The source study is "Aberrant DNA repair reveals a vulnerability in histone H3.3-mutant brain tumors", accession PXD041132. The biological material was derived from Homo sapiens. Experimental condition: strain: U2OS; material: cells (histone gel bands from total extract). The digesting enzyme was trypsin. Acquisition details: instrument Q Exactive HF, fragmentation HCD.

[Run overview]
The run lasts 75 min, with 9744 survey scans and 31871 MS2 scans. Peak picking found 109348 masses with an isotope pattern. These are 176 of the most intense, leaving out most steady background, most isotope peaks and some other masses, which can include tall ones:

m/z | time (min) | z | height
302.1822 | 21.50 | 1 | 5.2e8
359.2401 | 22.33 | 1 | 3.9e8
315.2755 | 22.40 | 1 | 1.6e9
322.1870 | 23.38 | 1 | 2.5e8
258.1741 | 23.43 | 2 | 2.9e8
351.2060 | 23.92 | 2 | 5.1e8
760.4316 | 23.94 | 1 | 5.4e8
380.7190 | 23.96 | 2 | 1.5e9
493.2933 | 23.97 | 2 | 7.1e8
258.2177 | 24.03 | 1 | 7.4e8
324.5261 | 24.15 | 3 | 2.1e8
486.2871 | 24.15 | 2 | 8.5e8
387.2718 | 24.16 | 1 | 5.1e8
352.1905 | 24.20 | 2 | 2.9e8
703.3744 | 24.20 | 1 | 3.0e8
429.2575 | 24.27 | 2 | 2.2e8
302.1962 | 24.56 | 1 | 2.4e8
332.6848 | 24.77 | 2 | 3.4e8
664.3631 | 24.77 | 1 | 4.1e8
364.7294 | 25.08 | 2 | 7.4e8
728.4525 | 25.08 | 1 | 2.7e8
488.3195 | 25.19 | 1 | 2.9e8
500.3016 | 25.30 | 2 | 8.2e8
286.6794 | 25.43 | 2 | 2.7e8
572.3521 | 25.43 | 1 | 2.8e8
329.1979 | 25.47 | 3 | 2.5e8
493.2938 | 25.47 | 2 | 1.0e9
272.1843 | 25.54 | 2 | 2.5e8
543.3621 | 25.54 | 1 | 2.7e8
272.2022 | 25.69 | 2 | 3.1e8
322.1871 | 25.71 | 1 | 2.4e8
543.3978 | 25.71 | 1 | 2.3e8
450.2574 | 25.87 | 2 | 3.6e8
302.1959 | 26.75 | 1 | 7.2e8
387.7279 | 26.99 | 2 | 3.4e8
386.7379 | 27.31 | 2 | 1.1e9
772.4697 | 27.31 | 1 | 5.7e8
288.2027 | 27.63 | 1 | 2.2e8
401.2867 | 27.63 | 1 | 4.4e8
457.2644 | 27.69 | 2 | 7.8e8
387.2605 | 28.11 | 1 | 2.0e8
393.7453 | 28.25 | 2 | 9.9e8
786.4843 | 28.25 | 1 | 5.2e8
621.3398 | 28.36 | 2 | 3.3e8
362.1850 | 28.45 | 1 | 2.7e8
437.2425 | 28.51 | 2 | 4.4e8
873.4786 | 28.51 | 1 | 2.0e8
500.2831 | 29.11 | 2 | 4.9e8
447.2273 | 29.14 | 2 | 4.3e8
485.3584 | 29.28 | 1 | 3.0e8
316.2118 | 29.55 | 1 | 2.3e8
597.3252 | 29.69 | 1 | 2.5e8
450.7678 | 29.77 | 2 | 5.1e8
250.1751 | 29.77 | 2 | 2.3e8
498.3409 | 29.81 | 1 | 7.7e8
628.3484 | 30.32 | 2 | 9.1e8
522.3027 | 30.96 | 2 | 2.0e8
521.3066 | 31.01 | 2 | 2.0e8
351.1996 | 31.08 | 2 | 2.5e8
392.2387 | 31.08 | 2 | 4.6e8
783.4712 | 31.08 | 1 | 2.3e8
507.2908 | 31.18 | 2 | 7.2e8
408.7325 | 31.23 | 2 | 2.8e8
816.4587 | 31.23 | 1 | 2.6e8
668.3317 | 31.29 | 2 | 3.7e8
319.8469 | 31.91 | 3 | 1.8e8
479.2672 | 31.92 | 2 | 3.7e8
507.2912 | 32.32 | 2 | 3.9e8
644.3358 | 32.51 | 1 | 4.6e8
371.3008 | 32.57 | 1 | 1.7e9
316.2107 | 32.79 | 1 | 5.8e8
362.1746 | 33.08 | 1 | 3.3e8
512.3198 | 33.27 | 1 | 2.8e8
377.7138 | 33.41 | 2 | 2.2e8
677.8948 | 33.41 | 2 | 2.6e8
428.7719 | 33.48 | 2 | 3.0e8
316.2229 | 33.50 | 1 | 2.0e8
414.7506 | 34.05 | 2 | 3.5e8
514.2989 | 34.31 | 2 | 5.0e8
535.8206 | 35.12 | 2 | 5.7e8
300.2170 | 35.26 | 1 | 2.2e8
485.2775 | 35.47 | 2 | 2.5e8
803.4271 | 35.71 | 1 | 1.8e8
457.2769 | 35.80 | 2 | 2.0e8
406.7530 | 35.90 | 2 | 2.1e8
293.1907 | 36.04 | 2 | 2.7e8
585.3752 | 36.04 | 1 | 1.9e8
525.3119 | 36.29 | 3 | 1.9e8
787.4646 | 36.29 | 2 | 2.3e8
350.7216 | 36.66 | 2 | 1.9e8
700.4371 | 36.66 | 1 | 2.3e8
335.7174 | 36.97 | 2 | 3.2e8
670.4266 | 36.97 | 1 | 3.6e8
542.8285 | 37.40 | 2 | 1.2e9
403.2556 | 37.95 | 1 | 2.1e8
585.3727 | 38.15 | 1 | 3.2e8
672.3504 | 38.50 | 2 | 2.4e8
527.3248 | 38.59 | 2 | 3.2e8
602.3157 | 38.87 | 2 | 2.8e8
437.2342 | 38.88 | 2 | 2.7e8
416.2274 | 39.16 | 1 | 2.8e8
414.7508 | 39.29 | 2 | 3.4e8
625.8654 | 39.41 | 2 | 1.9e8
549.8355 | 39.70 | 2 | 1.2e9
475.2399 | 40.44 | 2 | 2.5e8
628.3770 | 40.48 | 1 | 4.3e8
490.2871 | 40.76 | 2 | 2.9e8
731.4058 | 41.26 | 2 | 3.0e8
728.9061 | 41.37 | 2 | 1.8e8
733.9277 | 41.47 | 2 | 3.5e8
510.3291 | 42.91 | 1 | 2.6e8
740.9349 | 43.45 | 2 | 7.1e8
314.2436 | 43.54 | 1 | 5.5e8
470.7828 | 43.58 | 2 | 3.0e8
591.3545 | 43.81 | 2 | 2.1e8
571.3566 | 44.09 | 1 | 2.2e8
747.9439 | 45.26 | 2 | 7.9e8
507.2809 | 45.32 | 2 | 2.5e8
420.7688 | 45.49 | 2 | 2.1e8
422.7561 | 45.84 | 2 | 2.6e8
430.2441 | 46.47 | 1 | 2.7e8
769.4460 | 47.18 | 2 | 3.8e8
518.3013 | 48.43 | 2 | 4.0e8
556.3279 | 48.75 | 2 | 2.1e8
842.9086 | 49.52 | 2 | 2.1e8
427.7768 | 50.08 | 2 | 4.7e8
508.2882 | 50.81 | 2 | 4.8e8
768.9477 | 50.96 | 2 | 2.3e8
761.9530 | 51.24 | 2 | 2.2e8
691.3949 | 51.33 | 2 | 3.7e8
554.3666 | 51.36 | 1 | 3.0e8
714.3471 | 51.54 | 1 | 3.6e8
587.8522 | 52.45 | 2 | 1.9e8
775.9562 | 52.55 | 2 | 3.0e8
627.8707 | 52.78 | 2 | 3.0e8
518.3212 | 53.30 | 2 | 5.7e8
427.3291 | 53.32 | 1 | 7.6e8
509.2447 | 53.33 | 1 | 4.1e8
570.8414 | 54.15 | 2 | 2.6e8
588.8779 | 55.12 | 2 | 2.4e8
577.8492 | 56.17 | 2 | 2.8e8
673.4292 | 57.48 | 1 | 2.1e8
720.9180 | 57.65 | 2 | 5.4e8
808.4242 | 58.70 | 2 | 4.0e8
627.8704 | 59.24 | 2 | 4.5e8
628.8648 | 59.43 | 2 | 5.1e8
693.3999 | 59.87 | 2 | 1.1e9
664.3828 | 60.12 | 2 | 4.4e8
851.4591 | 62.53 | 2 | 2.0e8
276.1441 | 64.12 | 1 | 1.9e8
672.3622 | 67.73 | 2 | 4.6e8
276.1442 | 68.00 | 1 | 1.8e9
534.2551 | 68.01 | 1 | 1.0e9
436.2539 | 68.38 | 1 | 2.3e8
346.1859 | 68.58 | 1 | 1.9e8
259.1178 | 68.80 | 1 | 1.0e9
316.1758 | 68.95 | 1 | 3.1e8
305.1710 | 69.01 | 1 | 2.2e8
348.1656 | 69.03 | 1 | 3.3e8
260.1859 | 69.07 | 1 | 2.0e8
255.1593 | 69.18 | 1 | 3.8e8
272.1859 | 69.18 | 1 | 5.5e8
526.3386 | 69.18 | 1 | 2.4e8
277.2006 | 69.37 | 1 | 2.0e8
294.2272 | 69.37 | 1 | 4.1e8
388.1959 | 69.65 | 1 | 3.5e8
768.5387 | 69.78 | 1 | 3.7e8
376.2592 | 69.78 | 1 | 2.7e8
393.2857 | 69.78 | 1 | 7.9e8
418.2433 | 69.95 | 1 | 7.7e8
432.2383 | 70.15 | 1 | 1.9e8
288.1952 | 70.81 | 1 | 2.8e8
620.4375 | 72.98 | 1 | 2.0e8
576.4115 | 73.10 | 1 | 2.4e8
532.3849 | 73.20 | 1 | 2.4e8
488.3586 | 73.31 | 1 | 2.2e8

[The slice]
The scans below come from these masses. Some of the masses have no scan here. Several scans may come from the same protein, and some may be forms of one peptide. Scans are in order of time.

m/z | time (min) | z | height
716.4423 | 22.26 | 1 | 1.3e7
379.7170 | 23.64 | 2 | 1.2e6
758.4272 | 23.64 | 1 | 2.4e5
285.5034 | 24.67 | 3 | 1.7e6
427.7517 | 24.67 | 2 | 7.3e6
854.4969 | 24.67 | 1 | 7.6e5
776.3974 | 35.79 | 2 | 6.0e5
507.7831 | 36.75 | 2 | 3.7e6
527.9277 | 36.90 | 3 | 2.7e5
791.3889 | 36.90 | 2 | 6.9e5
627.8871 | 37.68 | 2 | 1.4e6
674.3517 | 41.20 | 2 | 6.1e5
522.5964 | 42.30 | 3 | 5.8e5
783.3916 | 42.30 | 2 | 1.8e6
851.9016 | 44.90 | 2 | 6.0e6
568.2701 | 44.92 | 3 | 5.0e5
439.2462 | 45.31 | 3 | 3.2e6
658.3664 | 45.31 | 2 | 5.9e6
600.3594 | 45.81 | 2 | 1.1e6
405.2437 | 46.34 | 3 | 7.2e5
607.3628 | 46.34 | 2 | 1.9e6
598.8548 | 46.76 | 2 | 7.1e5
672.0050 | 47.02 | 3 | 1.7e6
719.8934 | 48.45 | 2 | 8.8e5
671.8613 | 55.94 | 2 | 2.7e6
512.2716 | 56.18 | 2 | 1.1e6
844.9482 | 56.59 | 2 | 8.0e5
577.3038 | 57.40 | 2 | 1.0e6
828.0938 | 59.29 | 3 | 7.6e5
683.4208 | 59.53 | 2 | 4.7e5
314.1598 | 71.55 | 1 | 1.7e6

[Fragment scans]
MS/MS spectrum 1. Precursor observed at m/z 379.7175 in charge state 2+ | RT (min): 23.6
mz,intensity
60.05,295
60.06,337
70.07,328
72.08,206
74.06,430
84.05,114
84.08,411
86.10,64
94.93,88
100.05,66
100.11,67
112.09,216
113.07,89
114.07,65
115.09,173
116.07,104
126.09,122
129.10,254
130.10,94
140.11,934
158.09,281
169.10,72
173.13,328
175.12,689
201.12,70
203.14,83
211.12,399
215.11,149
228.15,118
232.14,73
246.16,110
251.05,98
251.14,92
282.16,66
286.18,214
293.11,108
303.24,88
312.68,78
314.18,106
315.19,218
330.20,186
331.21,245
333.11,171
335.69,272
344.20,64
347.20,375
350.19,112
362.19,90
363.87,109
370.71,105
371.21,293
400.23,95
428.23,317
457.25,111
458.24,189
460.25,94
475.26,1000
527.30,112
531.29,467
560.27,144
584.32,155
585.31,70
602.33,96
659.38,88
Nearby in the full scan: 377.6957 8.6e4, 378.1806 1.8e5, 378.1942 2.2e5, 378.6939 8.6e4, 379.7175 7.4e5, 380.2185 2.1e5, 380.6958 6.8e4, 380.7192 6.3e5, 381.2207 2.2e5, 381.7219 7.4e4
What it could be:
* ARAEVGR, 99%
From: Homer protein homolog 3 (HOMER3, Q9NSC5)
Labelled peaks: 175.12 = y1 | 531.29 = y5 | 211.12 = b2-17 | 428.23 = b4 | 371.21 = precursor-17^2+ | 158.09 = y1-17 | 335.69 = y6-17^2+ | 331.21 = y3 | 112.09 = R-17 immonium | 72.08 = V immonium | 584.32 = b6 | 215.11 = y2-17 | 228.15 = b2 | 84.05 = E-18 immonium | 527.30 = b5 | 314.18 = y3-17 | 370.71 = precursor-18^2+ | 400.23 = a4 | 460.25 = y4 | 232.14 = y2 | 282.16 = b3-17 | 344.20 = y6^2+

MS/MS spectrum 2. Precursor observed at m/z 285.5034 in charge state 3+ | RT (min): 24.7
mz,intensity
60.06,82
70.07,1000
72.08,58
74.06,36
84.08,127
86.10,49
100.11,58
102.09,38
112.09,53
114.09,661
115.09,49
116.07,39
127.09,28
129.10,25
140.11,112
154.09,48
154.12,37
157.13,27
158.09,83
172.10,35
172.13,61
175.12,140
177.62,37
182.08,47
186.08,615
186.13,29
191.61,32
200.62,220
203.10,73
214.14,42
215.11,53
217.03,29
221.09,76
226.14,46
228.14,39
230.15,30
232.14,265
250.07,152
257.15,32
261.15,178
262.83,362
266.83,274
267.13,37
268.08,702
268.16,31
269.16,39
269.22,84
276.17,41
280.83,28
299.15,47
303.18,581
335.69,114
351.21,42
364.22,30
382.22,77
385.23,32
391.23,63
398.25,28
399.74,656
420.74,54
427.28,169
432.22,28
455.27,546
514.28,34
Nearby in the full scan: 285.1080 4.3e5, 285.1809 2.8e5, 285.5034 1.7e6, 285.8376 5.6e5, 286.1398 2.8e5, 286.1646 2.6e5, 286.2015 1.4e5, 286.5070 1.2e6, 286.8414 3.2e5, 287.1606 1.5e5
What it could be:
* K(+56.03)RGGPAGR, 85%
From: Protein RCC2 (RCC2, Q9P258)
Labelled peaks: 70.07 = P immonium | 303.18 = y3 | 455.27 = b4 | 232.14 = y2 | 200.62 = y4^2+ | 427.28 = a4 | 175.12 = y1 | 335.69 = y7^2+ | 158.09 = y1-17 | 382.22 = y4-18 | 112.09 = R-17 immonium | 215.11 = y2-17 | 228.14 = b4^2+ | 172.10 = y6^3+ | 514.28 = y6 | 398.25 = b3 | 157.13 = a1

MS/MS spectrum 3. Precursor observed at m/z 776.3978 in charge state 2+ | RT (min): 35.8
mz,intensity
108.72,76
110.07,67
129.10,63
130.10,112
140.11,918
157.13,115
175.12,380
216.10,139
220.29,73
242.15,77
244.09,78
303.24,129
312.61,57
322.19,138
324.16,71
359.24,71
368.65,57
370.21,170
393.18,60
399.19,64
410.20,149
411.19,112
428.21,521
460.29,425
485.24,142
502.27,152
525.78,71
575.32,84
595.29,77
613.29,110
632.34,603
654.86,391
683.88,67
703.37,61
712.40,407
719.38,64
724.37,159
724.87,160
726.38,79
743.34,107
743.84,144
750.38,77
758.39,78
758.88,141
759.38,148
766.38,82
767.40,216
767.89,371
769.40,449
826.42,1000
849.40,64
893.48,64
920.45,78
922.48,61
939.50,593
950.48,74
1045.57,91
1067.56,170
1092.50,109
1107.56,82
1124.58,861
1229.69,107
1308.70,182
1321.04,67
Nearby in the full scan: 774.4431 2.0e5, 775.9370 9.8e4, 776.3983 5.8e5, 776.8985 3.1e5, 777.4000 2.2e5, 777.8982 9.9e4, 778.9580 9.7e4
What it could be:
* NEK(+56.03)GQLGHGDTK(+56.03)R, 90%
From: Protein RCC2 (RCC2, Q9P258)
Labelled peaks: 826.42 = y7 | 1124.58 = y10 | 632.34 = y5 | 939.50 = y8 | 428.21 = b3 | 769.40 = y6 | 460.29 = y3 | 654.86 = y11^2+ | 175.12 = y1 | 767.89 = precursor-17^2+ | 767.40 = precursor-18^2+ | 1308.70 = y11 | 370.21 = int K(+56.03)GQ | 1067.56 = y9 | 410.20 = b3-18 | 485.24 = b4 | 216.10 = a2 | 411.19 = b3-17 | 613.29 = b5 | 1092.50 = b10 | 575.32 = y4 | 766.38 = b7-17 | 1107.56 = y10-17 | 726.38 = b6 | 244.09 = b2 | 920.45 = b8 | 595.29 = b5-18 | 242.15 = int K(+56.03)G | 359.24 = y2 | 110.07 = H immonium | 719.38 = y12^2+ | 922.48 = y8-17

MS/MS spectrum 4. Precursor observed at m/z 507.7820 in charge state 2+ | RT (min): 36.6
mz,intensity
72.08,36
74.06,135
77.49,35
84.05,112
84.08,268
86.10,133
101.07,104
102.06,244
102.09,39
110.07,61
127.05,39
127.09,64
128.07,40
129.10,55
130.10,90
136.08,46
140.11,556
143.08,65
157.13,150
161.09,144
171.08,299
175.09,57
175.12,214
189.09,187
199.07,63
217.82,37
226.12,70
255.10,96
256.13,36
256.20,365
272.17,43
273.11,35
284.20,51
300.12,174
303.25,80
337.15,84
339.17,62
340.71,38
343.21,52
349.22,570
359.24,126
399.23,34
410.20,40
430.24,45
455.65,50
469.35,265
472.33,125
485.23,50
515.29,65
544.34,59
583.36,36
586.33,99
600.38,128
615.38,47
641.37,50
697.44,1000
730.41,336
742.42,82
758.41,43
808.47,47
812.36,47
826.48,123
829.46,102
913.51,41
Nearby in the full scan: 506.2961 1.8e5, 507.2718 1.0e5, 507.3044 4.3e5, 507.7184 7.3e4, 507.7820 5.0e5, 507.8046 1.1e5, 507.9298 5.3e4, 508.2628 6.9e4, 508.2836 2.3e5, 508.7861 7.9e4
What it could be:
* TSEPQLK(+56.03)R, 90%
From: Uncharacterized protein C11orf98 (C11orf98, E9PRG8)
Labelled peaks: 697.44 = y5 | 349.22 = y5^2+ | 171.08 = b2-18 | 102.06 = E immonium | 175.12 = y1 | 189.09 = b2 | 300.12 = b3-18 | 161.09 = a2 | 74.06 = a1 | 86.10 = L/I immonium | 600.38 = y4 | 359.24 = y2 | 472.33 = y3 | 826.48 = y6 | 84.05 = E-18 immonium | 101.07 = Q immonium | 226.12 = int PQ | 808.47 = y6-18 | 913.51 = y7 | 340.71 = y5-17^2+ | 583.36 = y4-17

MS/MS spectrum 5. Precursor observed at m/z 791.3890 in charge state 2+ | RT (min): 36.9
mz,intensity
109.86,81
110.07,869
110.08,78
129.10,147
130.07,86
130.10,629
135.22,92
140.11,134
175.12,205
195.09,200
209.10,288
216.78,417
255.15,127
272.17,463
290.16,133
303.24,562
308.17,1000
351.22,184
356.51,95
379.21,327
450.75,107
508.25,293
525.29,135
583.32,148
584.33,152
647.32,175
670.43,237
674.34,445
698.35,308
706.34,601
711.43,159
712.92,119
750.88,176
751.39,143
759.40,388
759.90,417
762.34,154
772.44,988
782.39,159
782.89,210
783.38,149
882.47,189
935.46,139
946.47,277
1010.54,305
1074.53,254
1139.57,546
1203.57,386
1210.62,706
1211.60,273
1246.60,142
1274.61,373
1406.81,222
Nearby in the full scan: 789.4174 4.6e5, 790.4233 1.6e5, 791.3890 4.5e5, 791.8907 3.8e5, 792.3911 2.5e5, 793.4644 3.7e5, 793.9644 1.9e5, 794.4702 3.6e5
What it could be:
* LGHAEQK(+56.03)DEM(+15.99)VPR, 90%
From: Protein RCC2 (RCC2, Q9P258)
Labelled peaks: 308.17 = b3 | 110.07 = H immonium | 1210.62 = y10-64 | 706.34 = y11^2+ | 1139.57 = y9-64 | 272.17 = y2 | 674.34 = y11-64^2+ | 1203.57 = y9 | 1274.61 = y10 | 379.21 = b4 | 698.35 = y6-64 | 1010.54 = y8-64 | 508.25 = b5 | 946.47 = y7 | 1074.53 = y8 | 782.89 = precursor-17^2+ | 175.12 = y1 | 882.47 = y7-64 | 351.22 = a4 | 647.32 = y5 | 782.39 = precursor-18^2+ | 583.32 = y5-64 | 935.46 = b8 | 290.16 = b3-18 | 255.15 = y2-17

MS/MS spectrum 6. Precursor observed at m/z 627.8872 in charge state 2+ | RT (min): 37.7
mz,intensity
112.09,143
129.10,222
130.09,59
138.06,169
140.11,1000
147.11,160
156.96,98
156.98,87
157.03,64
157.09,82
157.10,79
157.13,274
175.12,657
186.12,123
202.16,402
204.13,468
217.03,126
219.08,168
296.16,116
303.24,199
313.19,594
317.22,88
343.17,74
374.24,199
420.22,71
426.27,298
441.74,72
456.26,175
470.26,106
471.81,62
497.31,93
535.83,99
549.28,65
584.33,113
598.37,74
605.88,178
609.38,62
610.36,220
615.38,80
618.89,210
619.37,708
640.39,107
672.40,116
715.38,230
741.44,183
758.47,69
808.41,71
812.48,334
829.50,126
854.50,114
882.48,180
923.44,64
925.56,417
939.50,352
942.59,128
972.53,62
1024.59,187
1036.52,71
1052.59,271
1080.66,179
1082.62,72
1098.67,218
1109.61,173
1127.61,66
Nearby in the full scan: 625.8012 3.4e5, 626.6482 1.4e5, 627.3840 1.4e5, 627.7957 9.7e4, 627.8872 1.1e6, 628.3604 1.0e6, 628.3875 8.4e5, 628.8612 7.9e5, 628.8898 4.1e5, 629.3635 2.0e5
What it could be:
* QK(+56.03)LARVTQVR, 40%
From: Regulation of nuclear pre-mRNA domain-containing protein 1B (RPRD1B, Q9NQG5), if the peptide is right
Labelled peaks: 619.37 = precursor-17^2+ | 175.12 = y1 | 313.19 = b2 | 925.56 = y8-17 | 812.48 = y7-17 | 426.27 = b3 | 741.44 = y6-17 | 1080.66 = b9 | 112.09 = R-17 immonium | 942.59 = y8 | 829.50 = y7 | 296.16 = b2-17 | 497.31 = b4 | 758.47 = y6

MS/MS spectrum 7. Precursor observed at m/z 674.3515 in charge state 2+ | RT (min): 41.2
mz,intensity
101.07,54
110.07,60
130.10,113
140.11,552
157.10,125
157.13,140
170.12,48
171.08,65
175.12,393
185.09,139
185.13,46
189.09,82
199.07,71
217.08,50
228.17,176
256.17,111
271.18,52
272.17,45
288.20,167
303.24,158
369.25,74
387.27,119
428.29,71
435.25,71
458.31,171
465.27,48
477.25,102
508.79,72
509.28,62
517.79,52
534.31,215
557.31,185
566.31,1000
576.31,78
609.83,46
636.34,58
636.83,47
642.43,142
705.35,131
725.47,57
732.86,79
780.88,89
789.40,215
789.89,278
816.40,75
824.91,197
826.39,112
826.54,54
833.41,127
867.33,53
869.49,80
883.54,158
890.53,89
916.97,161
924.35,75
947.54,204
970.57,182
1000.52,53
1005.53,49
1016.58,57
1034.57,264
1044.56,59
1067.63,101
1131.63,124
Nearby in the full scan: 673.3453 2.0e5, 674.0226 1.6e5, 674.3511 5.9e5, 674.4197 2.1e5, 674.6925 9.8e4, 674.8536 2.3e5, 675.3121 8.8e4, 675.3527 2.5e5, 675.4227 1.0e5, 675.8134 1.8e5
What it could be:
* ESPSGTM(+15.99)K(+56.03)AVLR, 90%
From: Acylamino-acid-releasing enzyme (APEH, P13798)
Labelled peaks: 566.31 = y10^2+ | 175.12 = y1 | 1034.57 = y9 | 534.31 = y10-64^2+ | 947.54 = y8 | 557.31 = y10-18^2+ | 970.57 = y9-64 | 228.17 = int K(+56.03)A-28 | 458.31 = y4 | 288.20 = y2 | 883.54 = y8-64 | 642.43 = y5 | 185.09 = int SP | 157.10 = int SP-28 | 1131.63 = y10 | 387.27 = y3 | 256.17 = int K(+56.03)A | 1067.63 = y10-64 | 890.53 = y7 | 189.09 = a2 | 508.79 = y9-18^2+ | 199.07 = b2-18 | 509.28 = y9-17^2+ | 725.47 = y6-64 | 1016.58 = y9-18 | 271.18 = y2-17 | 517.79 = y9^2+ | 217.08 = b2 | 465.27 = y8-18^2+ | 609.83 = y11^2+

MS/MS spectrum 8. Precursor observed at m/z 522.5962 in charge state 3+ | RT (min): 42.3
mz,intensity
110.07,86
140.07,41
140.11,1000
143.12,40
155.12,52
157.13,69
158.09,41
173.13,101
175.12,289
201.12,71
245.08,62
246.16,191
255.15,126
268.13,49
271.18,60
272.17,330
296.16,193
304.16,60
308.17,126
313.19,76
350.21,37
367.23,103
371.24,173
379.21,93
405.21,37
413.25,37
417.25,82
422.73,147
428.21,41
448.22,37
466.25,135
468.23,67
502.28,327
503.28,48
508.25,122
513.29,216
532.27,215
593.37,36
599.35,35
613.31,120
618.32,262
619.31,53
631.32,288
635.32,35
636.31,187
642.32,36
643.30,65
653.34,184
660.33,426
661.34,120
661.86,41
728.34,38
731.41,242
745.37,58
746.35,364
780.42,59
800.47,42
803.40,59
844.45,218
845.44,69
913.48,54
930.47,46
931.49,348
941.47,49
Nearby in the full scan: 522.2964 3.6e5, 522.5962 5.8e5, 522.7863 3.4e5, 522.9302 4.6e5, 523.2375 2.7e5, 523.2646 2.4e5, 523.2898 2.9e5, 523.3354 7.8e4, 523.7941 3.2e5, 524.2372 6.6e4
Against scan 5, the neutral mass is about 16.00 Da lighter. Shared peaks include that scan's b3, b4, b5, y1 and y2. Moved by the same mass: that scan's y5 to 631.32, y7 to 930.47.
What it could be:
* LGHAEQK(+56.03)DEMVPR, 90%
From: Protein RCC2 (RCC2, Q9P258)
Labelled peaks: 746.35 = y6 | 272.17 = y2 | 502.28 = y4 | 175.12 = y1 | 631.32 = y5 | 636.31 = b6 | 371.24 = y3 | 255.15 = y2-17 | 308.17 = b3 | 508.25 = b5 | 613.31 = y5-18 | 379.21 = b4 | 110.07 = H immonium | 468.23 = b8^2+ | 930.47 = y7 | 428.21 = int QK(+56.03)D | 158.09 = y1-17 | 143.12 = a2 | 728.34 = y6-18

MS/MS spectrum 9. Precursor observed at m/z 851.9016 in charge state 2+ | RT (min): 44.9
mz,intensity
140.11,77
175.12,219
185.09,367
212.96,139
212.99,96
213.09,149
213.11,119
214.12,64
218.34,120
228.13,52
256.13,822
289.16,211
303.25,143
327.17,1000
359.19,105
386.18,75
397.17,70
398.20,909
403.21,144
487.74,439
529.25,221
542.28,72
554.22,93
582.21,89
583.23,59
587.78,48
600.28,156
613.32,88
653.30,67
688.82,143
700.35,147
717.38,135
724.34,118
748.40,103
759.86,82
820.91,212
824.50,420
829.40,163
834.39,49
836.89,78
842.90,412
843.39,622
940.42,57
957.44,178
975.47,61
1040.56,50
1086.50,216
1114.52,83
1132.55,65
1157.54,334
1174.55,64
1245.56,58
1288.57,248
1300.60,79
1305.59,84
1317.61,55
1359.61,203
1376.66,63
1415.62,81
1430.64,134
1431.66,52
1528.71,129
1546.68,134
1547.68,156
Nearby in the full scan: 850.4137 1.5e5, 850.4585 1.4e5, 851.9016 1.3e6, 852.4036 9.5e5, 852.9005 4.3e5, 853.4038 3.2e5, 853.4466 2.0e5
What it could be:
* (+42.01)-AAAAAMAEQESARNGGR, 99%
From: Golgi to ER traffic protein 4 homolog (GET4, Q7L5D6)
Labelled peaks: 327.17 = b4 | 398.20 = b5 | 256.13 = b3 | 843.39 = precursor-17^2+ | 487.74 = y9^2+ | 842.90 = precursor-18^2+ | 185.09 = b2 | 1157.54 = y11-17 | 1288.57 = y12-17 | 529.25 = b6 | 175.12 = y1 | 1086.50 = y10-17 | 289.16 = y3 | 1359.61 = y13-17 | 957.44 = y9-17 | 829.40 = y8-17 | 600.28 = b7 | 700.35 = y7-17 | 403.21 = y4 | 688.82 = y13^2+ | 717.38 = y7 | 1430.64 = y14-17 | 724.34 = y14^2+ | 613.32 = y6-17 | 1305.59 = y12 | 759.86 = y15^2+ | 1300.60 = b13 | 386.18 = y4-17 | 542.28 = y5-17 | 653.30 = y12^2+ | 214.12 = int AAA | 1174.55 = y11 | 228.13 = a3 | 587.78 = y11^2+

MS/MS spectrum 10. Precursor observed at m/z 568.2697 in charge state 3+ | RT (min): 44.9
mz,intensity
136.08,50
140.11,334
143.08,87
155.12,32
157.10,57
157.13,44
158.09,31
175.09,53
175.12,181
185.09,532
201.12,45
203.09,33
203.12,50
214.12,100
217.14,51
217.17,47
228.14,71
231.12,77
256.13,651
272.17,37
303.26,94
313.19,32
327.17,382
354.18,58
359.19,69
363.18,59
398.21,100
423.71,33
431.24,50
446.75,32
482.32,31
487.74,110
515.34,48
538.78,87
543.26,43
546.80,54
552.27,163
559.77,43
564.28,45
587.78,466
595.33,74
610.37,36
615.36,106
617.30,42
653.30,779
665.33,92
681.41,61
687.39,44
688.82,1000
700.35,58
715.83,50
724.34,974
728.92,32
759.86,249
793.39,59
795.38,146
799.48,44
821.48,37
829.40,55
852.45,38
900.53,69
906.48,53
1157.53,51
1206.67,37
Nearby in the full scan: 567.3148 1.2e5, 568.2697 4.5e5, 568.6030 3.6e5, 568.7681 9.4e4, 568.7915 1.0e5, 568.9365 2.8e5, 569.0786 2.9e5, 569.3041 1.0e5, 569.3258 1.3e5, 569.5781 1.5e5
The same neutral mass as scan 9, at another charge and at about the same time. The peaks in common include that scan's b5, y1, y9^2+, y11^2+, y12^2+, y13^2+, y14^2+ and y15^2+.
What it could be:
* (+42.01)-AAAAAMAEQESARNGGR, 99%
From: Golgi to ER traffic protein 4 homolog (GET4, Q7L5D6)
Labelled peaks: 688.82 = y13^2+ | 724.34 = y14^2+ | 653.30 = y12^2+ | 256.13 = b3 | 185.09 = b2 | 587.78 = y11^2+ | 327.17 = b4 | 759.86 = y15^2+ | 175.12 = y1 | 552.27 = y10^2+ | 795.38 = y16^2+ | 487.74 = y9^2+ | 398.21 = b5 | 214.12 = int AAA | 143.08 = int AA | 228.14 = a3 | 359.19 = y7^2+ | 700.35 = y7-17 | 157.10 = a2 | 829.40 = y8-17 | 175.09 = int AM-28 | 1157.53 = y11-17 | 715.83 = y14-17^2+ | 543.26 = y10-18^2+ | 203.09 = int AM | 423.71 = y8^2+ | 158.09 = y1-17

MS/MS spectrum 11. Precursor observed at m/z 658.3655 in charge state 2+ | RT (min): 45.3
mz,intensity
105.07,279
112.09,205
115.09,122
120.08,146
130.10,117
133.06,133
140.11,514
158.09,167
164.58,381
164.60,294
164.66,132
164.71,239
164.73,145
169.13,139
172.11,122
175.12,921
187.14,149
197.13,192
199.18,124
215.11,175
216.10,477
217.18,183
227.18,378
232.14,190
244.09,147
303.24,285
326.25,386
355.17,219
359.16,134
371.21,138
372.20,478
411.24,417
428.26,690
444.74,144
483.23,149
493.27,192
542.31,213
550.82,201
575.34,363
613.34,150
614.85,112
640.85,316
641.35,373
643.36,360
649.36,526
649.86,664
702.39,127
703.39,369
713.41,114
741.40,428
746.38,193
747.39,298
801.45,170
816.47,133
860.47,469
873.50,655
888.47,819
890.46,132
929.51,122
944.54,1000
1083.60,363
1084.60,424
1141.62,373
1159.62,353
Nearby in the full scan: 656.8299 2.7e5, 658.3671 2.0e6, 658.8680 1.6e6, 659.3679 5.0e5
What it could be:
* SQRAGLQFPVGR, 99%
From: Histone H2A.Z (H2AZ1, P0C0S5) (or a close relative)
Labelled peaks: 944.54 = y9 | 175.12 = y1 | 888.47 = b8 | 428.26 = y4 | 649.86 = precursor-17^2+ | 873.50 = y8 | 649.36 = precursor-18^2+ | 372.20 = b3 | 216.10 = b2 | 860.47 = a8 | 741.40 = b7 | 1084.60 = b10 | 411.24 = y4-17 | 1141.62 = b11 | 703.39 = y6 | 575.34 = y5 | 1083.60 = y10-17 | 355.17 = b3-17 | 542.31 = y10-17^2+ | 112.09 = R-17 immonium | 550.82 = y10^2+ | 493.27 = b9^2+ | 197.13 = int PV | 232.14 = y2 | 215.11 = y2-17 | 158.09 = y1-17 | 613.34 = b6 | 483.23 = b5-17 | 120.08 = F immonium | 444.74 = b8^2+ | 169.13 = int PV-28 | 371.21 = b7^2+ | 816.47 = y7 | 713.41 = a7 | 614.85 = y11^2+

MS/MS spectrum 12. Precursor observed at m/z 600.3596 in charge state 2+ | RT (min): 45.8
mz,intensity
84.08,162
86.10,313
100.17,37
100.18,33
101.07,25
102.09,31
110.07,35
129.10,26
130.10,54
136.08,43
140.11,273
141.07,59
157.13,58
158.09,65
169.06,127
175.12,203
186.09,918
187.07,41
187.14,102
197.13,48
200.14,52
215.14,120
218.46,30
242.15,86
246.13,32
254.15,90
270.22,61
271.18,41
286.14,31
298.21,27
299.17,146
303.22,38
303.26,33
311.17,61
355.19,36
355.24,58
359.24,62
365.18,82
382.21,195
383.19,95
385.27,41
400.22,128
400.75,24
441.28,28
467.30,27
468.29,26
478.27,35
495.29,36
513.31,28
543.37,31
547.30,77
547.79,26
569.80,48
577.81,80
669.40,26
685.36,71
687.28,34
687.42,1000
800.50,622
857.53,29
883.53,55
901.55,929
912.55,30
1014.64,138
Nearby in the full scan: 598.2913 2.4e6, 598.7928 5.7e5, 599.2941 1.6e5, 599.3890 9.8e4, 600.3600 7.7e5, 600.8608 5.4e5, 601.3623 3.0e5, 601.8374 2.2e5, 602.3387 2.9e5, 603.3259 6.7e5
What it could be:
* ANITLSGK(+56.03)K(+56.03)R, 90%
From: Uncharacterized protein C11orf98 (C11orf98, E9PRG8)
Labelled peaks: 687.42 = y5 | 901.55 = y7 | 186.09 = b2 | 800.50 = y6 | 86.10 = L/I immonium | 175.12 = y1 | 382.21 = b4-18 | 299.17 = b3 | 1014.64 = y8 | 400.22 = b4 | 169.06 = b2-17 | 215.14 = int IT | 187.14 = int IT-28 | 383.19 = b4-17 | 242.15 = int GK(+56.03) | 158.09 = a2 | 359.24 = y2 | 883.53 = y7-18 | 197.13 = int IT-18 | 271.18 = a3 | 495.29 = b5-18 | 543.37 = y3 | 513.31 = b5 | 669.40 = y5-18 | 400.75 = y6^2+

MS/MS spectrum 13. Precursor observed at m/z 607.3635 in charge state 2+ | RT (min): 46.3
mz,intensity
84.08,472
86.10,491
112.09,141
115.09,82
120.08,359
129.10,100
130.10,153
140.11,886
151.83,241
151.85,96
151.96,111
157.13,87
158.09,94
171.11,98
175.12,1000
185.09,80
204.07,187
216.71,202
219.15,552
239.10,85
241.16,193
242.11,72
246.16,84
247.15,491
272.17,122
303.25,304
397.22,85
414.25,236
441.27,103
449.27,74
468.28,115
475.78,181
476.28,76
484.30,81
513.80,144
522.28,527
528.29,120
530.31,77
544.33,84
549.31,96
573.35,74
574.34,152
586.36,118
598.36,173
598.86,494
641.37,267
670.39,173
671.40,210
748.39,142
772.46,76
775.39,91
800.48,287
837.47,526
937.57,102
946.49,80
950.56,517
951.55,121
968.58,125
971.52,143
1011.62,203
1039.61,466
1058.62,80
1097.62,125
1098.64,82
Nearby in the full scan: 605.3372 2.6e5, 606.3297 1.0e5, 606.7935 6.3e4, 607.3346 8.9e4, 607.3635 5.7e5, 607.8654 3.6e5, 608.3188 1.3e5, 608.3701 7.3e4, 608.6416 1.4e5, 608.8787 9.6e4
What it could be:
* VFIGRLNPAAR, 99%
From: Serine/arginine-rich splicing factor 5 (SRSF5, Q13243)
Labelled peaks: 175.12 = y1 | 219.15 = a2 | 837.47 = y8-17 | 950.56 = b9-18 | 598.86 = precursor-17^2+ | 247.15 = b2 | 86.10 = L/I immonium | 1039.61 = b10 | 120.08 = F immonium | 800.48 = b7 | 641.37 = y6 | 414.25 = y4 | 1011.62 = a10 | 475.78 = b9-18^2+ | 598.36 = precursor-18^2+ | 112.09 = R-17 immonium | 968.58 = b9 | 1097.62 = y10-17 | 951.55 = b9-17 | 528.29 = y5 | 171.11 = int IG | 549.31 = y10-17^2+ | 158.09 = y1-17 | 397.22 = y4-17 | 246.16 = y2 | 484.30 = y9^2+ | 476.28 = b9-17^2+ | 449.27 = b8^2+ | 573.35 = b5

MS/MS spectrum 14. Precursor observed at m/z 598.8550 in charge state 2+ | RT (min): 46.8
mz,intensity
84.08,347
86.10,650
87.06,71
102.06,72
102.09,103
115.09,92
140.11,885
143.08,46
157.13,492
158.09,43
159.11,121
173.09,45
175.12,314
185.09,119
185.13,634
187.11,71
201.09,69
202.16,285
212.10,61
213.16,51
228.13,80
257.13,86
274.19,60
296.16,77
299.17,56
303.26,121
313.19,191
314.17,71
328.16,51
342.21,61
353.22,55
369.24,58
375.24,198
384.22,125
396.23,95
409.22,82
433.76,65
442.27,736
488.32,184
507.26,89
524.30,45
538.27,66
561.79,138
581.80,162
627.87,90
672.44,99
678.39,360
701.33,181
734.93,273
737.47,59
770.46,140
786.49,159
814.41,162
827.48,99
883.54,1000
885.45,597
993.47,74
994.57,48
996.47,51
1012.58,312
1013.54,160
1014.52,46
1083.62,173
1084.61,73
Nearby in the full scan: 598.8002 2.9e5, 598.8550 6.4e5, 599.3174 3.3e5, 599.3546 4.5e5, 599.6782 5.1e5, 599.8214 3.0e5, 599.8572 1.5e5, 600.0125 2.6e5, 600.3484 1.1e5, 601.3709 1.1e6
What it could be:
* IAEPNK(+56.03)LTVR, 90%
From: Sushi repeat-containing protein SRPX (SRPX, P78539)
Labelled peaks: 883.54 = y7 | 442.27 = y7^2+ | 86.10 = L/I immonium | 185.13 = b2 | 157.13 = a2 | 175.12 = y1 | 1012.58 = y8 | 375.24 = y3 | 488.32 = y4 | 1083.62 = y9 | 786.49 = y6 | 672.44 = y5 | 396.23 = int PNK(+56.03) | 507.26 = b5-18 | 296.16 = b3-18 | 102.06 = E immonium | 314.17 = b3 | 87.06 = N immonium | 201.09 = int AE | 433.76 = y7-17^2+ | 212.10 = int PN | 274.19 = y2 | 299.17 = int NK(+56.03) | 994.57 = y8-18 | 173.09 = int AE-28 | 158.09 = y1-17

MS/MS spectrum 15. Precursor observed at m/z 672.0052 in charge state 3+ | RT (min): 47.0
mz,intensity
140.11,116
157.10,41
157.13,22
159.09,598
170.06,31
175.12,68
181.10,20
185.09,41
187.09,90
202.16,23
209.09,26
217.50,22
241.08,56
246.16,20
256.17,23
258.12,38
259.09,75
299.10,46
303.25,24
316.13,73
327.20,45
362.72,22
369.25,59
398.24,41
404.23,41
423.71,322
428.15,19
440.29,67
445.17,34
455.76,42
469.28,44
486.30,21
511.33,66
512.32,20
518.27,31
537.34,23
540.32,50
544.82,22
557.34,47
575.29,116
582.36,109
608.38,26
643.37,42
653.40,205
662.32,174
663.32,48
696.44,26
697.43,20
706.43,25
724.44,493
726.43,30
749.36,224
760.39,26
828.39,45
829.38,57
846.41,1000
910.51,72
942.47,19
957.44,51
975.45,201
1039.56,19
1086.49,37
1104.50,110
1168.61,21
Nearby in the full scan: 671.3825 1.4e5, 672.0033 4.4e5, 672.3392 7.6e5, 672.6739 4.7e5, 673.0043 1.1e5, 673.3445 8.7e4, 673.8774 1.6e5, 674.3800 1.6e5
What it could be:
* (+56.03)-KK(+56.03)AAAAAWEEPSSGNGTAR, 65%
* K(+56.03)K(+56.03)AAAAAWEEPSSGNGTAR, 25%
From: Protein RCC2 (RCC2, Q9P258)
Labelled peaks under the best match: 846.41 = y9 | 159.09 = W immonium | 724.44 = b7 | 423.71 = y9^2+ | 749.36 = y8 | 653.40 = b6 | 975.45 = y10 | 662.32 = y7 | 575.29 = y6 | 1104.50 = y11 | 582.36 = b5 | 259.09 = int EE | 316.13 = int WE | 910.51 = b8 | 175.12 = y1 | 440.29 = b3 | 511.33 = b4 | 369.25 = b2 | 829.38 = y9-17 | 241.08 = int EE-18 | 957.44 = y10-18 | 327.20 = b6^2+ | 828.39 = y9-18 | 455.76 = b8^2+ | 404.23 = y4 | 157.10 = int PS-28 | 398.24 = int K(+56.03)AAA | 185.09 = int PS | 258.12 = int AW | 1086.49 = y11-18 | 445.17 = int WEE | 518.27 = y5 | 696.44 = a7 | 706.43 = b7-18 | 256.17 = b4^2+ | 362.72 = b7^2+ | 157.13 = a1 | 1168.61 = b10 | 246.16 = y2 | 1039.56 = b9

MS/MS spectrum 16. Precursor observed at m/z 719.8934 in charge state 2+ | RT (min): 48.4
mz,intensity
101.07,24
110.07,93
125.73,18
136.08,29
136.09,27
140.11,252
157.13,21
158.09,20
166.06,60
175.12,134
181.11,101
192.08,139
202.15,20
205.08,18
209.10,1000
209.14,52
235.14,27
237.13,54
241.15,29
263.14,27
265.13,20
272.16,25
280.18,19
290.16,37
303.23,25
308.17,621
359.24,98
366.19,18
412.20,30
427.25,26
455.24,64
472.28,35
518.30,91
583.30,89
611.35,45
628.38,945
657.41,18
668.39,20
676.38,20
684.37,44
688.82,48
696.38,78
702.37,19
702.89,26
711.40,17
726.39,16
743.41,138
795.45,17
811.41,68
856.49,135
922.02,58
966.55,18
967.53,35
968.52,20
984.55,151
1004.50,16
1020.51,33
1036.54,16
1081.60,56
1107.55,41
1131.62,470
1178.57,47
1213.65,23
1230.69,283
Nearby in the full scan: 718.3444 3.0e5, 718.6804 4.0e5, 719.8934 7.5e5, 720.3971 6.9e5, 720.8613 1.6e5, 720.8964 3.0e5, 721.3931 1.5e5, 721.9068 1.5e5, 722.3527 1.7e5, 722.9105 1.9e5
What it could be:
* AHVFQIDPATK(+56.03)R, 90%
From: Homer protein homolog 3 (HOMER3, Q9NSC5)
Labelled peaks: 209.10 = b2 | 628.38 = y5 | 308.17 = b3 | 1131.62 = y9 | 1230.69 = y10 | 984.55 = y8 | 743.41 = y6 | 856.49 = y7 | 175.12 = y1 | 181.11 = a2 | 359.24 = y2 | 110.07 = H immonium | 583.30 = b5 | 696.38 = b6 | 811.41 = b7 | 455.24 = b4 | 237.13 = int HV | 209.14 = int HV-28 | 611.35 = y5-17 | 684.37 = y11^2+ | 290.16 = b3-18 | 967.53 = y8-17 | 427.25 = a4 | 101.07 = Q immonium | 1213.65 = y10-17 | 158.09 = y1-17 | 668.39 = a6 | 280.18 = a3

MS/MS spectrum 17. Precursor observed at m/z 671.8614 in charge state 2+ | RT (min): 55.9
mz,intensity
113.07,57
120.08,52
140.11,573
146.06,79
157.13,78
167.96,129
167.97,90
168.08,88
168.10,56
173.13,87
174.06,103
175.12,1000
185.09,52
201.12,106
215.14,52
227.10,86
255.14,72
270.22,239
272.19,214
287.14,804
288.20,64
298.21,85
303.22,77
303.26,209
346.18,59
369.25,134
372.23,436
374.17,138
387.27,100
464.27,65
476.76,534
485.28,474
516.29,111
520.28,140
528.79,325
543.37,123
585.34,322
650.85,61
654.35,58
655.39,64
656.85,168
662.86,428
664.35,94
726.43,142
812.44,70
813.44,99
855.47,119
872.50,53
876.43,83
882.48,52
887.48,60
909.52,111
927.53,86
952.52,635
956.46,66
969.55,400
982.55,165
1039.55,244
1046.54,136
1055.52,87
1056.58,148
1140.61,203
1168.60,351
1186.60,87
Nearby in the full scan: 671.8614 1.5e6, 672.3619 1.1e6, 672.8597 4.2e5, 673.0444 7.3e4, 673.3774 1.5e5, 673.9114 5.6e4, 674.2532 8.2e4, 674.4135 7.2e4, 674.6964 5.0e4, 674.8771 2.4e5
What it could be:
* (+42.01)-MLSPEAERVLR, 99%
From: p53 and DNA damage-regulated protein 1 (PDRG1, Q9NUG6)
Labelled peaks: 175.12 = y1 | 287.14 = b2 | 952.52 = y8-17 | 476.76 = y8-17^2+ | 485.28 = y8^2+ | 372.23 = y6^2+ | 662.86 = precursor-18^2+ | 969.55 = y8 | 1168.60 = b10 | 528.79 = y9^2+ | 585.34 = y10^2+ | 1039.55 = y9-17 | 1140.61 = a10 | 1056.58 = y9 | 726.43 = y6-17 | 520.28 = y9-17^2+ | 374.17 = b3 | 543.37 = y4 | 855.47 = y7-17 | 201.12 = int LS | 174.06 = b1 | 387.27 = y3 | 1055.52 = b9 | 173.13 = int LS-28 | 227.10 = int PE | 146.06 = a1 | 288.20 = y2 | 655.39 = y5-17 | 346.18 = a3 | 872.50 = y7 | 185.09 = int SP

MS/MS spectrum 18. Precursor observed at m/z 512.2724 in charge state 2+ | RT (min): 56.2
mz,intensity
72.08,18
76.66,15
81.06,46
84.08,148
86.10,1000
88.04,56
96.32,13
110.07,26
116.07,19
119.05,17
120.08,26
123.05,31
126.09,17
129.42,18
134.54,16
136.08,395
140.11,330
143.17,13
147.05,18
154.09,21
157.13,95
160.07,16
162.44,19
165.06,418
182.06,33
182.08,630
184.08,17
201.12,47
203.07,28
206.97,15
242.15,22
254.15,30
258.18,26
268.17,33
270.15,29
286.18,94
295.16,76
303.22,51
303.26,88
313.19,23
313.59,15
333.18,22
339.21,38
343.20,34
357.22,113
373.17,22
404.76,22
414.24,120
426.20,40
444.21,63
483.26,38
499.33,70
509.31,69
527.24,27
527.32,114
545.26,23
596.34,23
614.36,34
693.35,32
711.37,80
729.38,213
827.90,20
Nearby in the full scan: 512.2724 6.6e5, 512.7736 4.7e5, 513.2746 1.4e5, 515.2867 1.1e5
What it could be:
* K(+56.03)TAGLSDLY, 65%
* (+56.03)-KTAGLSDLY, 25%
From: Tumor susceptibility gene 101 protein (TSG101, Q99816)
Labelled peaks under the best match: 86.10 = L/I immonium | 182.08 = y1 | 136.08 = Y immonium | 729.38 = b7 | 414.24 = b4 | 527.32 = b5 | 357.22 = b3 | 157.13 = a1 | 286.18 = b2 | 711.37 = b7-18 | 295.16 = y2 | 499.33 = a5 | 509.31 = b5-18 | 88.04 = D immonium | 201.12 = int LS | 339.21 = b3-18 | 343.20 = int TAGL | 614.36 = b6 | 268.17 = b2-18 | 203.07 = int SD | 258.18 = a2 | 596.34 = b6-18 | 242.15 = int AGL | 373.17 = int GLSD

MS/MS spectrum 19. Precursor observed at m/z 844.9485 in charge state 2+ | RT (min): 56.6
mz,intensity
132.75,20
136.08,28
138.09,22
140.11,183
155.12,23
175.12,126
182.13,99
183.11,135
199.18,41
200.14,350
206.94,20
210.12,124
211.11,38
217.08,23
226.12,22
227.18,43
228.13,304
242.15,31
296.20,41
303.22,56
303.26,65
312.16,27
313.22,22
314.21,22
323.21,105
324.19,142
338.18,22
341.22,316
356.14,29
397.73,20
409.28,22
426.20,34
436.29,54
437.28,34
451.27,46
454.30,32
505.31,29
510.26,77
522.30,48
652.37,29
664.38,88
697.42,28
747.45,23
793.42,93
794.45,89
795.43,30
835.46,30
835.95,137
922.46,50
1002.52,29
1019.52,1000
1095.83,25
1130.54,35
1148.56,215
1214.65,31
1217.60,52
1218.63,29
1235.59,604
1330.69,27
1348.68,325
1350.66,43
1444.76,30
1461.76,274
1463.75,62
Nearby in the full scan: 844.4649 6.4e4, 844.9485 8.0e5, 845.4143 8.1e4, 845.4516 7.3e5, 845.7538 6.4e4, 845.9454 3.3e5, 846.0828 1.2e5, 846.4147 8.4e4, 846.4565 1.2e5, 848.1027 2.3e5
What it could be:
* QVLLSEPEEAAALYR, 99%
From: Acylamino-acid-releasing enzyme (APEH, P13798)
Labelled peaks: 1019.52 = y9 | 1235.59 = y11 | 200.14 = a2 | 1348.68 = y12 | 341.22 = b3 | 228.13 = b2 | 1461.76 = y13 | 1148.56 = y10 | 324.19 = b3-17 | 835.95 = precursor-18^2+ | 175.12 = y1 | 210.12 = b2-18 | 323.21 = b3-18 | 793.42 = y7 | 664.38 = y6 | 510.26 = y9^2+ | 436.29 = b4-18 | 922.46 = y8 | 522.30 = y4 | 451.27 = y3 | 227.18 = int LL | 296.20 = int LLS-18 | 199.18 = int LL-28 | 211.11 = b2-17 | 1130.54 = y10-18 | 437.28 = b4-17 | 454.30 = b4 | 652.37 = b6-18 | 356.14 = int EPE | 136.08 = Y immonium | 217.08 = int SE | 314.21 = int LLS | 338.18 = y2

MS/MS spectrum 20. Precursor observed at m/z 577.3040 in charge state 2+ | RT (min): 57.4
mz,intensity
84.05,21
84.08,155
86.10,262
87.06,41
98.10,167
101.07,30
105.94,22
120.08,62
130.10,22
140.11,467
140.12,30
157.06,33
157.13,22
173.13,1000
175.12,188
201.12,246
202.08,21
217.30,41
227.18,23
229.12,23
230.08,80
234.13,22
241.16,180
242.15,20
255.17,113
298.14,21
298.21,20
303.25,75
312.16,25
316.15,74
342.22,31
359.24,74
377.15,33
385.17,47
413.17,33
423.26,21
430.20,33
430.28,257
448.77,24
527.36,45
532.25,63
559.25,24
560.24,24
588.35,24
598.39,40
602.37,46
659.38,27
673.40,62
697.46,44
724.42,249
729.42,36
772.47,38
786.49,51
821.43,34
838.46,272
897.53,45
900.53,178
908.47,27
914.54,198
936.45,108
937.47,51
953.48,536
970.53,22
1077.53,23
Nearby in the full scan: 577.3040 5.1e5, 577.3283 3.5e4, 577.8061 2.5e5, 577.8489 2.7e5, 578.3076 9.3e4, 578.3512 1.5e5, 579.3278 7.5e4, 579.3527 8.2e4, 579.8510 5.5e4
What it could be:
* SLDNFFAK(+56.03)R, 90%
From: Protein CDV3 homolog (CDV3, Q9UKY7)
Labelled peaks: 173.13 = a2 | 953.48 = y7 | 838.46 = y6 | 86.10 = L/I immonium | 430.28 = y3 | 724.42 = y5 | 201.12 = b2 | 175.12 = y1 | 936.45 = y7-17 | 230.08 = int DN | 316.15 = b3 | 359.24 = y2 | 120.08 = F immonium | 87.06 = N immonium | 821.43 = y6-17 | 413.17 = b4-17 | 377.15 = int DNF | 342.22 = y2-17 | 560.24 = b5-17 | 559.25 = b5-18 | 229.12 = int LD | 202.08 = int DN-28 | 298.14 = b3-18

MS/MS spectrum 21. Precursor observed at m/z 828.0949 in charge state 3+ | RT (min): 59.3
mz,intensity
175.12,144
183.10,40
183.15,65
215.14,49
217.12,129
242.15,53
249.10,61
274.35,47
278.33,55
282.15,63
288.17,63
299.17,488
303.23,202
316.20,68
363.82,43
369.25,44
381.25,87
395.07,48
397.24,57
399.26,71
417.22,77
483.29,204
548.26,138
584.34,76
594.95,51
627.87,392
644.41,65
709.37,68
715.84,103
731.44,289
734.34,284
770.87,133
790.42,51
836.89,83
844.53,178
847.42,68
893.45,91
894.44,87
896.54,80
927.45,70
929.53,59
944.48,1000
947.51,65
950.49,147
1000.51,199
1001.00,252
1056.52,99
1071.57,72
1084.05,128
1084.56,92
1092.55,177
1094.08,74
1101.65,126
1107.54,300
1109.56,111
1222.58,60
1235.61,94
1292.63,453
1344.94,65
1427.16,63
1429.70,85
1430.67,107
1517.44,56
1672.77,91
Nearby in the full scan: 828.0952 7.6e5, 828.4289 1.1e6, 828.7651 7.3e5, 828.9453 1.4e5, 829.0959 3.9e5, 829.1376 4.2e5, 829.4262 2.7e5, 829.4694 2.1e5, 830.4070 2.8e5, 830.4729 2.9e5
What it could be:
* NK(+56.03)K(+56.03)TLLDQHGQYPIWMNQR, 90%
From: Protein LLP homolog (LLPH, Q9BRT6)
Labelled peaks: 944.48 = y7 | 299.17 = b2 | 1292.63 = y10 | 1107.54 = y8 | 734.34 = y5 | 483.29 = b3 | 1000.51 = y16^2+ | 1092.55 = y17^2+ | 175.12 = y1 | 548.26 = y4 | 770.87 = y12-17^2+ | 1084.05 = y17-17^2+ | 1235.61 = y9 | 1672.77 = y13 | 1429.70 = y11 | 836.89 = y13^2+ | 417.22 = y3 | 584.34 = b4 | 927.45 = y7-17 | 847.42 = y6 | 282.15 = b2-17 | 397.24 = b6-17^2+ | 242.15 = b3^2+ | 215.14 = int TL | 369.25 = int K(+56.03)K(+56.03)

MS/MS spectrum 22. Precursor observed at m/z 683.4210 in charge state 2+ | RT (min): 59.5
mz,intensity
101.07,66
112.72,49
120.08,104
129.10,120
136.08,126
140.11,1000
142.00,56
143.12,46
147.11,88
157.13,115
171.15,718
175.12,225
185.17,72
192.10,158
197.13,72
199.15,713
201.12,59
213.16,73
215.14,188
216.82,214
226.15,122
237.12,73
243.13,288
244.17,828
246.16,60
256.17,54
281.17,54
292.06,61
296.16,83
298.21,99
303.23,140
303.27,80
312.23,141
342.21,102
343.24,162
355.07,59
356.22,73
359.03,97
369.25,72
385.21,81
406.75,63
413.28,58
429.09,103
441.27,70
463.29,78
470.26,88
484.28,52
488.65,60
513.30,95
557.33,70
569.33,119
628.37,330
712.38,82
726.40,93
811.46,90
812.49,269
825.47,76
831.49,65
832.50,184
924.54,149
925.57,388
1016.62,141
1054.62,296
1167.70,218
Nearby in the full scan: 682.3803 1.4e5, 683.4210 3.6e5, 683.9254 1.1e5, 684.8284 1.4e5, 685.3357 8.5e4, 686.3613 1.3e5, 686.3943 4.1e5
What it could be:
* VVLELK(+56.03)ADVVPK, 90%
From: Peptidyl-prolyl cis-trans isomerase F, mitochondrial (PPIF, P30405)
Labelled peaks: 244.17 = y2 | 171.15 = a2 | 199.15 = b2 | 925.57 = y8 | 628.37 = y6 | 1054.62 = y9 | 243.13 = int LE | 812.49 = y7 | 1167.70 = y10 | 215.14 = int LE-28 | 343.24 = y3 | 924.54 = b8 | 312.23 = b3 | 226.15 = y2-18 | 129.10 = y1-18 | 342.21 = int VLE | 298.21 = int LK(+56.03) | 147.11 = y1 | 470.26 = int K(+56.03)ADV | 385.21 = int ADVV | 463.29 = y8^2+ | 356.22 = int LEL | 213.16 = int VL | 185.17 = int VL-28 | 197.13 = int VP | 369.25 = int LK(+56.03)A | 557.33 = y5 | 441.27 = b4 | 406.75 = y7^2+ | 413.28 = a4 | 256.17 = int K(+56.03)A | 484.28 = int LK(+56.03)AD

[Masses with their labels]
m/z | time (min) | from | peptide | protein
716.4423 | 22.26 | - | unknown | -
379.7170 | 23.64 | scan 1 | ARAEVGR | HOMER3
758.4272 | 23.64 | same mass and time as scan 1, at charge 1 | ARAEVGR | HOMER3
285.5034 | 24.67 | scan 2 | K(+56.03)RGGPAGR | RCC2
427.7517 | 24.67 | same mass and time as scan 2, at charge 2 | K(+56.03)RGGPAGR | RCC2
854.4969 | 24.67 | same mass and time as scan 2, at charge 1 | K(+56.03)RGGPAGR | RCC2
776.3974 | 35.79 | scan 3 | NEK(+56.03)GQLGHGDTK(+56.03)R | RCC2
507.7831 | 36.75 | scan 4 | TSEPQLK(+56.03)R | C11orf98
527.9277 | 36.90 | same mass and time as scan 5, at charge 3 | LGHAEQK(+56.03)DEM(+15.99)VPR | RCC2
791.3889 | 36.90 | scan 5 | LGHAEQK(+56.03)DEM(+15.99)VPR | RCC2
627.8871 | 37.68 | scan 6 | QK(+56.03)LARVTQVR (only a guess) | RPRD1B, if the peptide is right
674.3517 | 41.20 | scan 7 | ESPSGTM(+15.99)K(+56.03)AVLR | APEH
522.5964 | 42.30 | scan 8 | LGHAEQK(+56.03)DEMVPR | RCC2
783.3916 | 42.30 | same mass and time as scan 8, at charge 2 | LGHAEQK(+56.03)DEMVPR | RCC2
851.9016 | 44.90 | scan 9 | (+42.01)-AAAAAMAEQESARNGGR | GET4
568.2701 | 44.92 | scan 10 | (+42.01)-AAAAAMAEQESARNGGR | GET4
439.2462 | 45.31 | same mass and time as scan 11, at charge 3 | SQRAGLQFPVGR | H2AZ1 (or a close relative)
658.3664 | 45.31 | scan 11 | SQRAGLQFPVGR | H2AZ1 (or a close relative)
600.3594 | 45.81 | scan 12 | ANITLSGK(+56.03)K(+56.03)R | C11orf98
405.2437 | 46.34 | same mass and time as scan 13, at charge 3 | VFIGRLNPAAR | SRSF5
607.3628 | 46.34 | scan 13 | VFIGRLNPAAR | SRSF5
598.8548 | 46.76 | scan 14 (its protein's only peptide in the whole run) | IAEPNK(+56.03)LTVR | SRPX (rests on one peptide)
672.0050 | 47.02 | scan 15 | (+56.03)-KK(+56.03)AAAAAWEEPSSGNGTAR (site uncertain) | RCC2
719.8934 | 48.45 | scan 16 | AHVFQIDPATK(+56.03)R | HOMER3
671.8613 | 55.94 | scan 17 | (+42.01)-MLSPEAERVLR | PDRG1
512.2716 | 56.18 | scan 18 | K(+56.03)TAGLSDLY (site uncertain) | TSG101
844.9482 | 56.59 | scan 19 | QVLLSEPEEAAALYR | APEH
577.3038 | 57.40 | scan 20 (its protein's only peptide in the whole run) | SLDNFFAK(+56.03)R | CDV3 (rests on one peptide)
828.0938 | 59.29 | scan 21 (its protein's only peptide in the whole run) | NK(+56.03)K(+56.03)TLLDQHGQYPIWMNQR | LLPH (rests on one peptide)
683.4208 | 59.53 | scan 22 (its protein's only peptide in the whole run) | VVLELK(+56.03)ADVVPK | PPIF (rests on one peptide)
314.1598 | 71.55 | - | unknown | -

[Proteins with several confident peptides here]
- Scans 1 and 16: 2 peptides of Homer protein homolog 3 (HOMER3, Q9NSC5). These scans cover residues 14-25 and 328-334 of its 361 residues.
- Scans 2, 3, 5, 8 and 15: 4 peptides of Protein RCC2 (RCC2, Q9P258). These scans cover residues 4-22, 27-34, 177-189 and 362-374 of its 522 residues.
- Scans 4 and 12: 2 peptides of Uncharacterized protein C11orf98 (C11orf98, E9PRG8). These scans cover residues 60-69 and 97-104 of its 123 residues.
- Scans 7 and 19: 2 peptides of Acylamino-acid-releasing enzyme (APEH, P13798). These scans cover residues 4-18 and 96-107 of its 732 residues.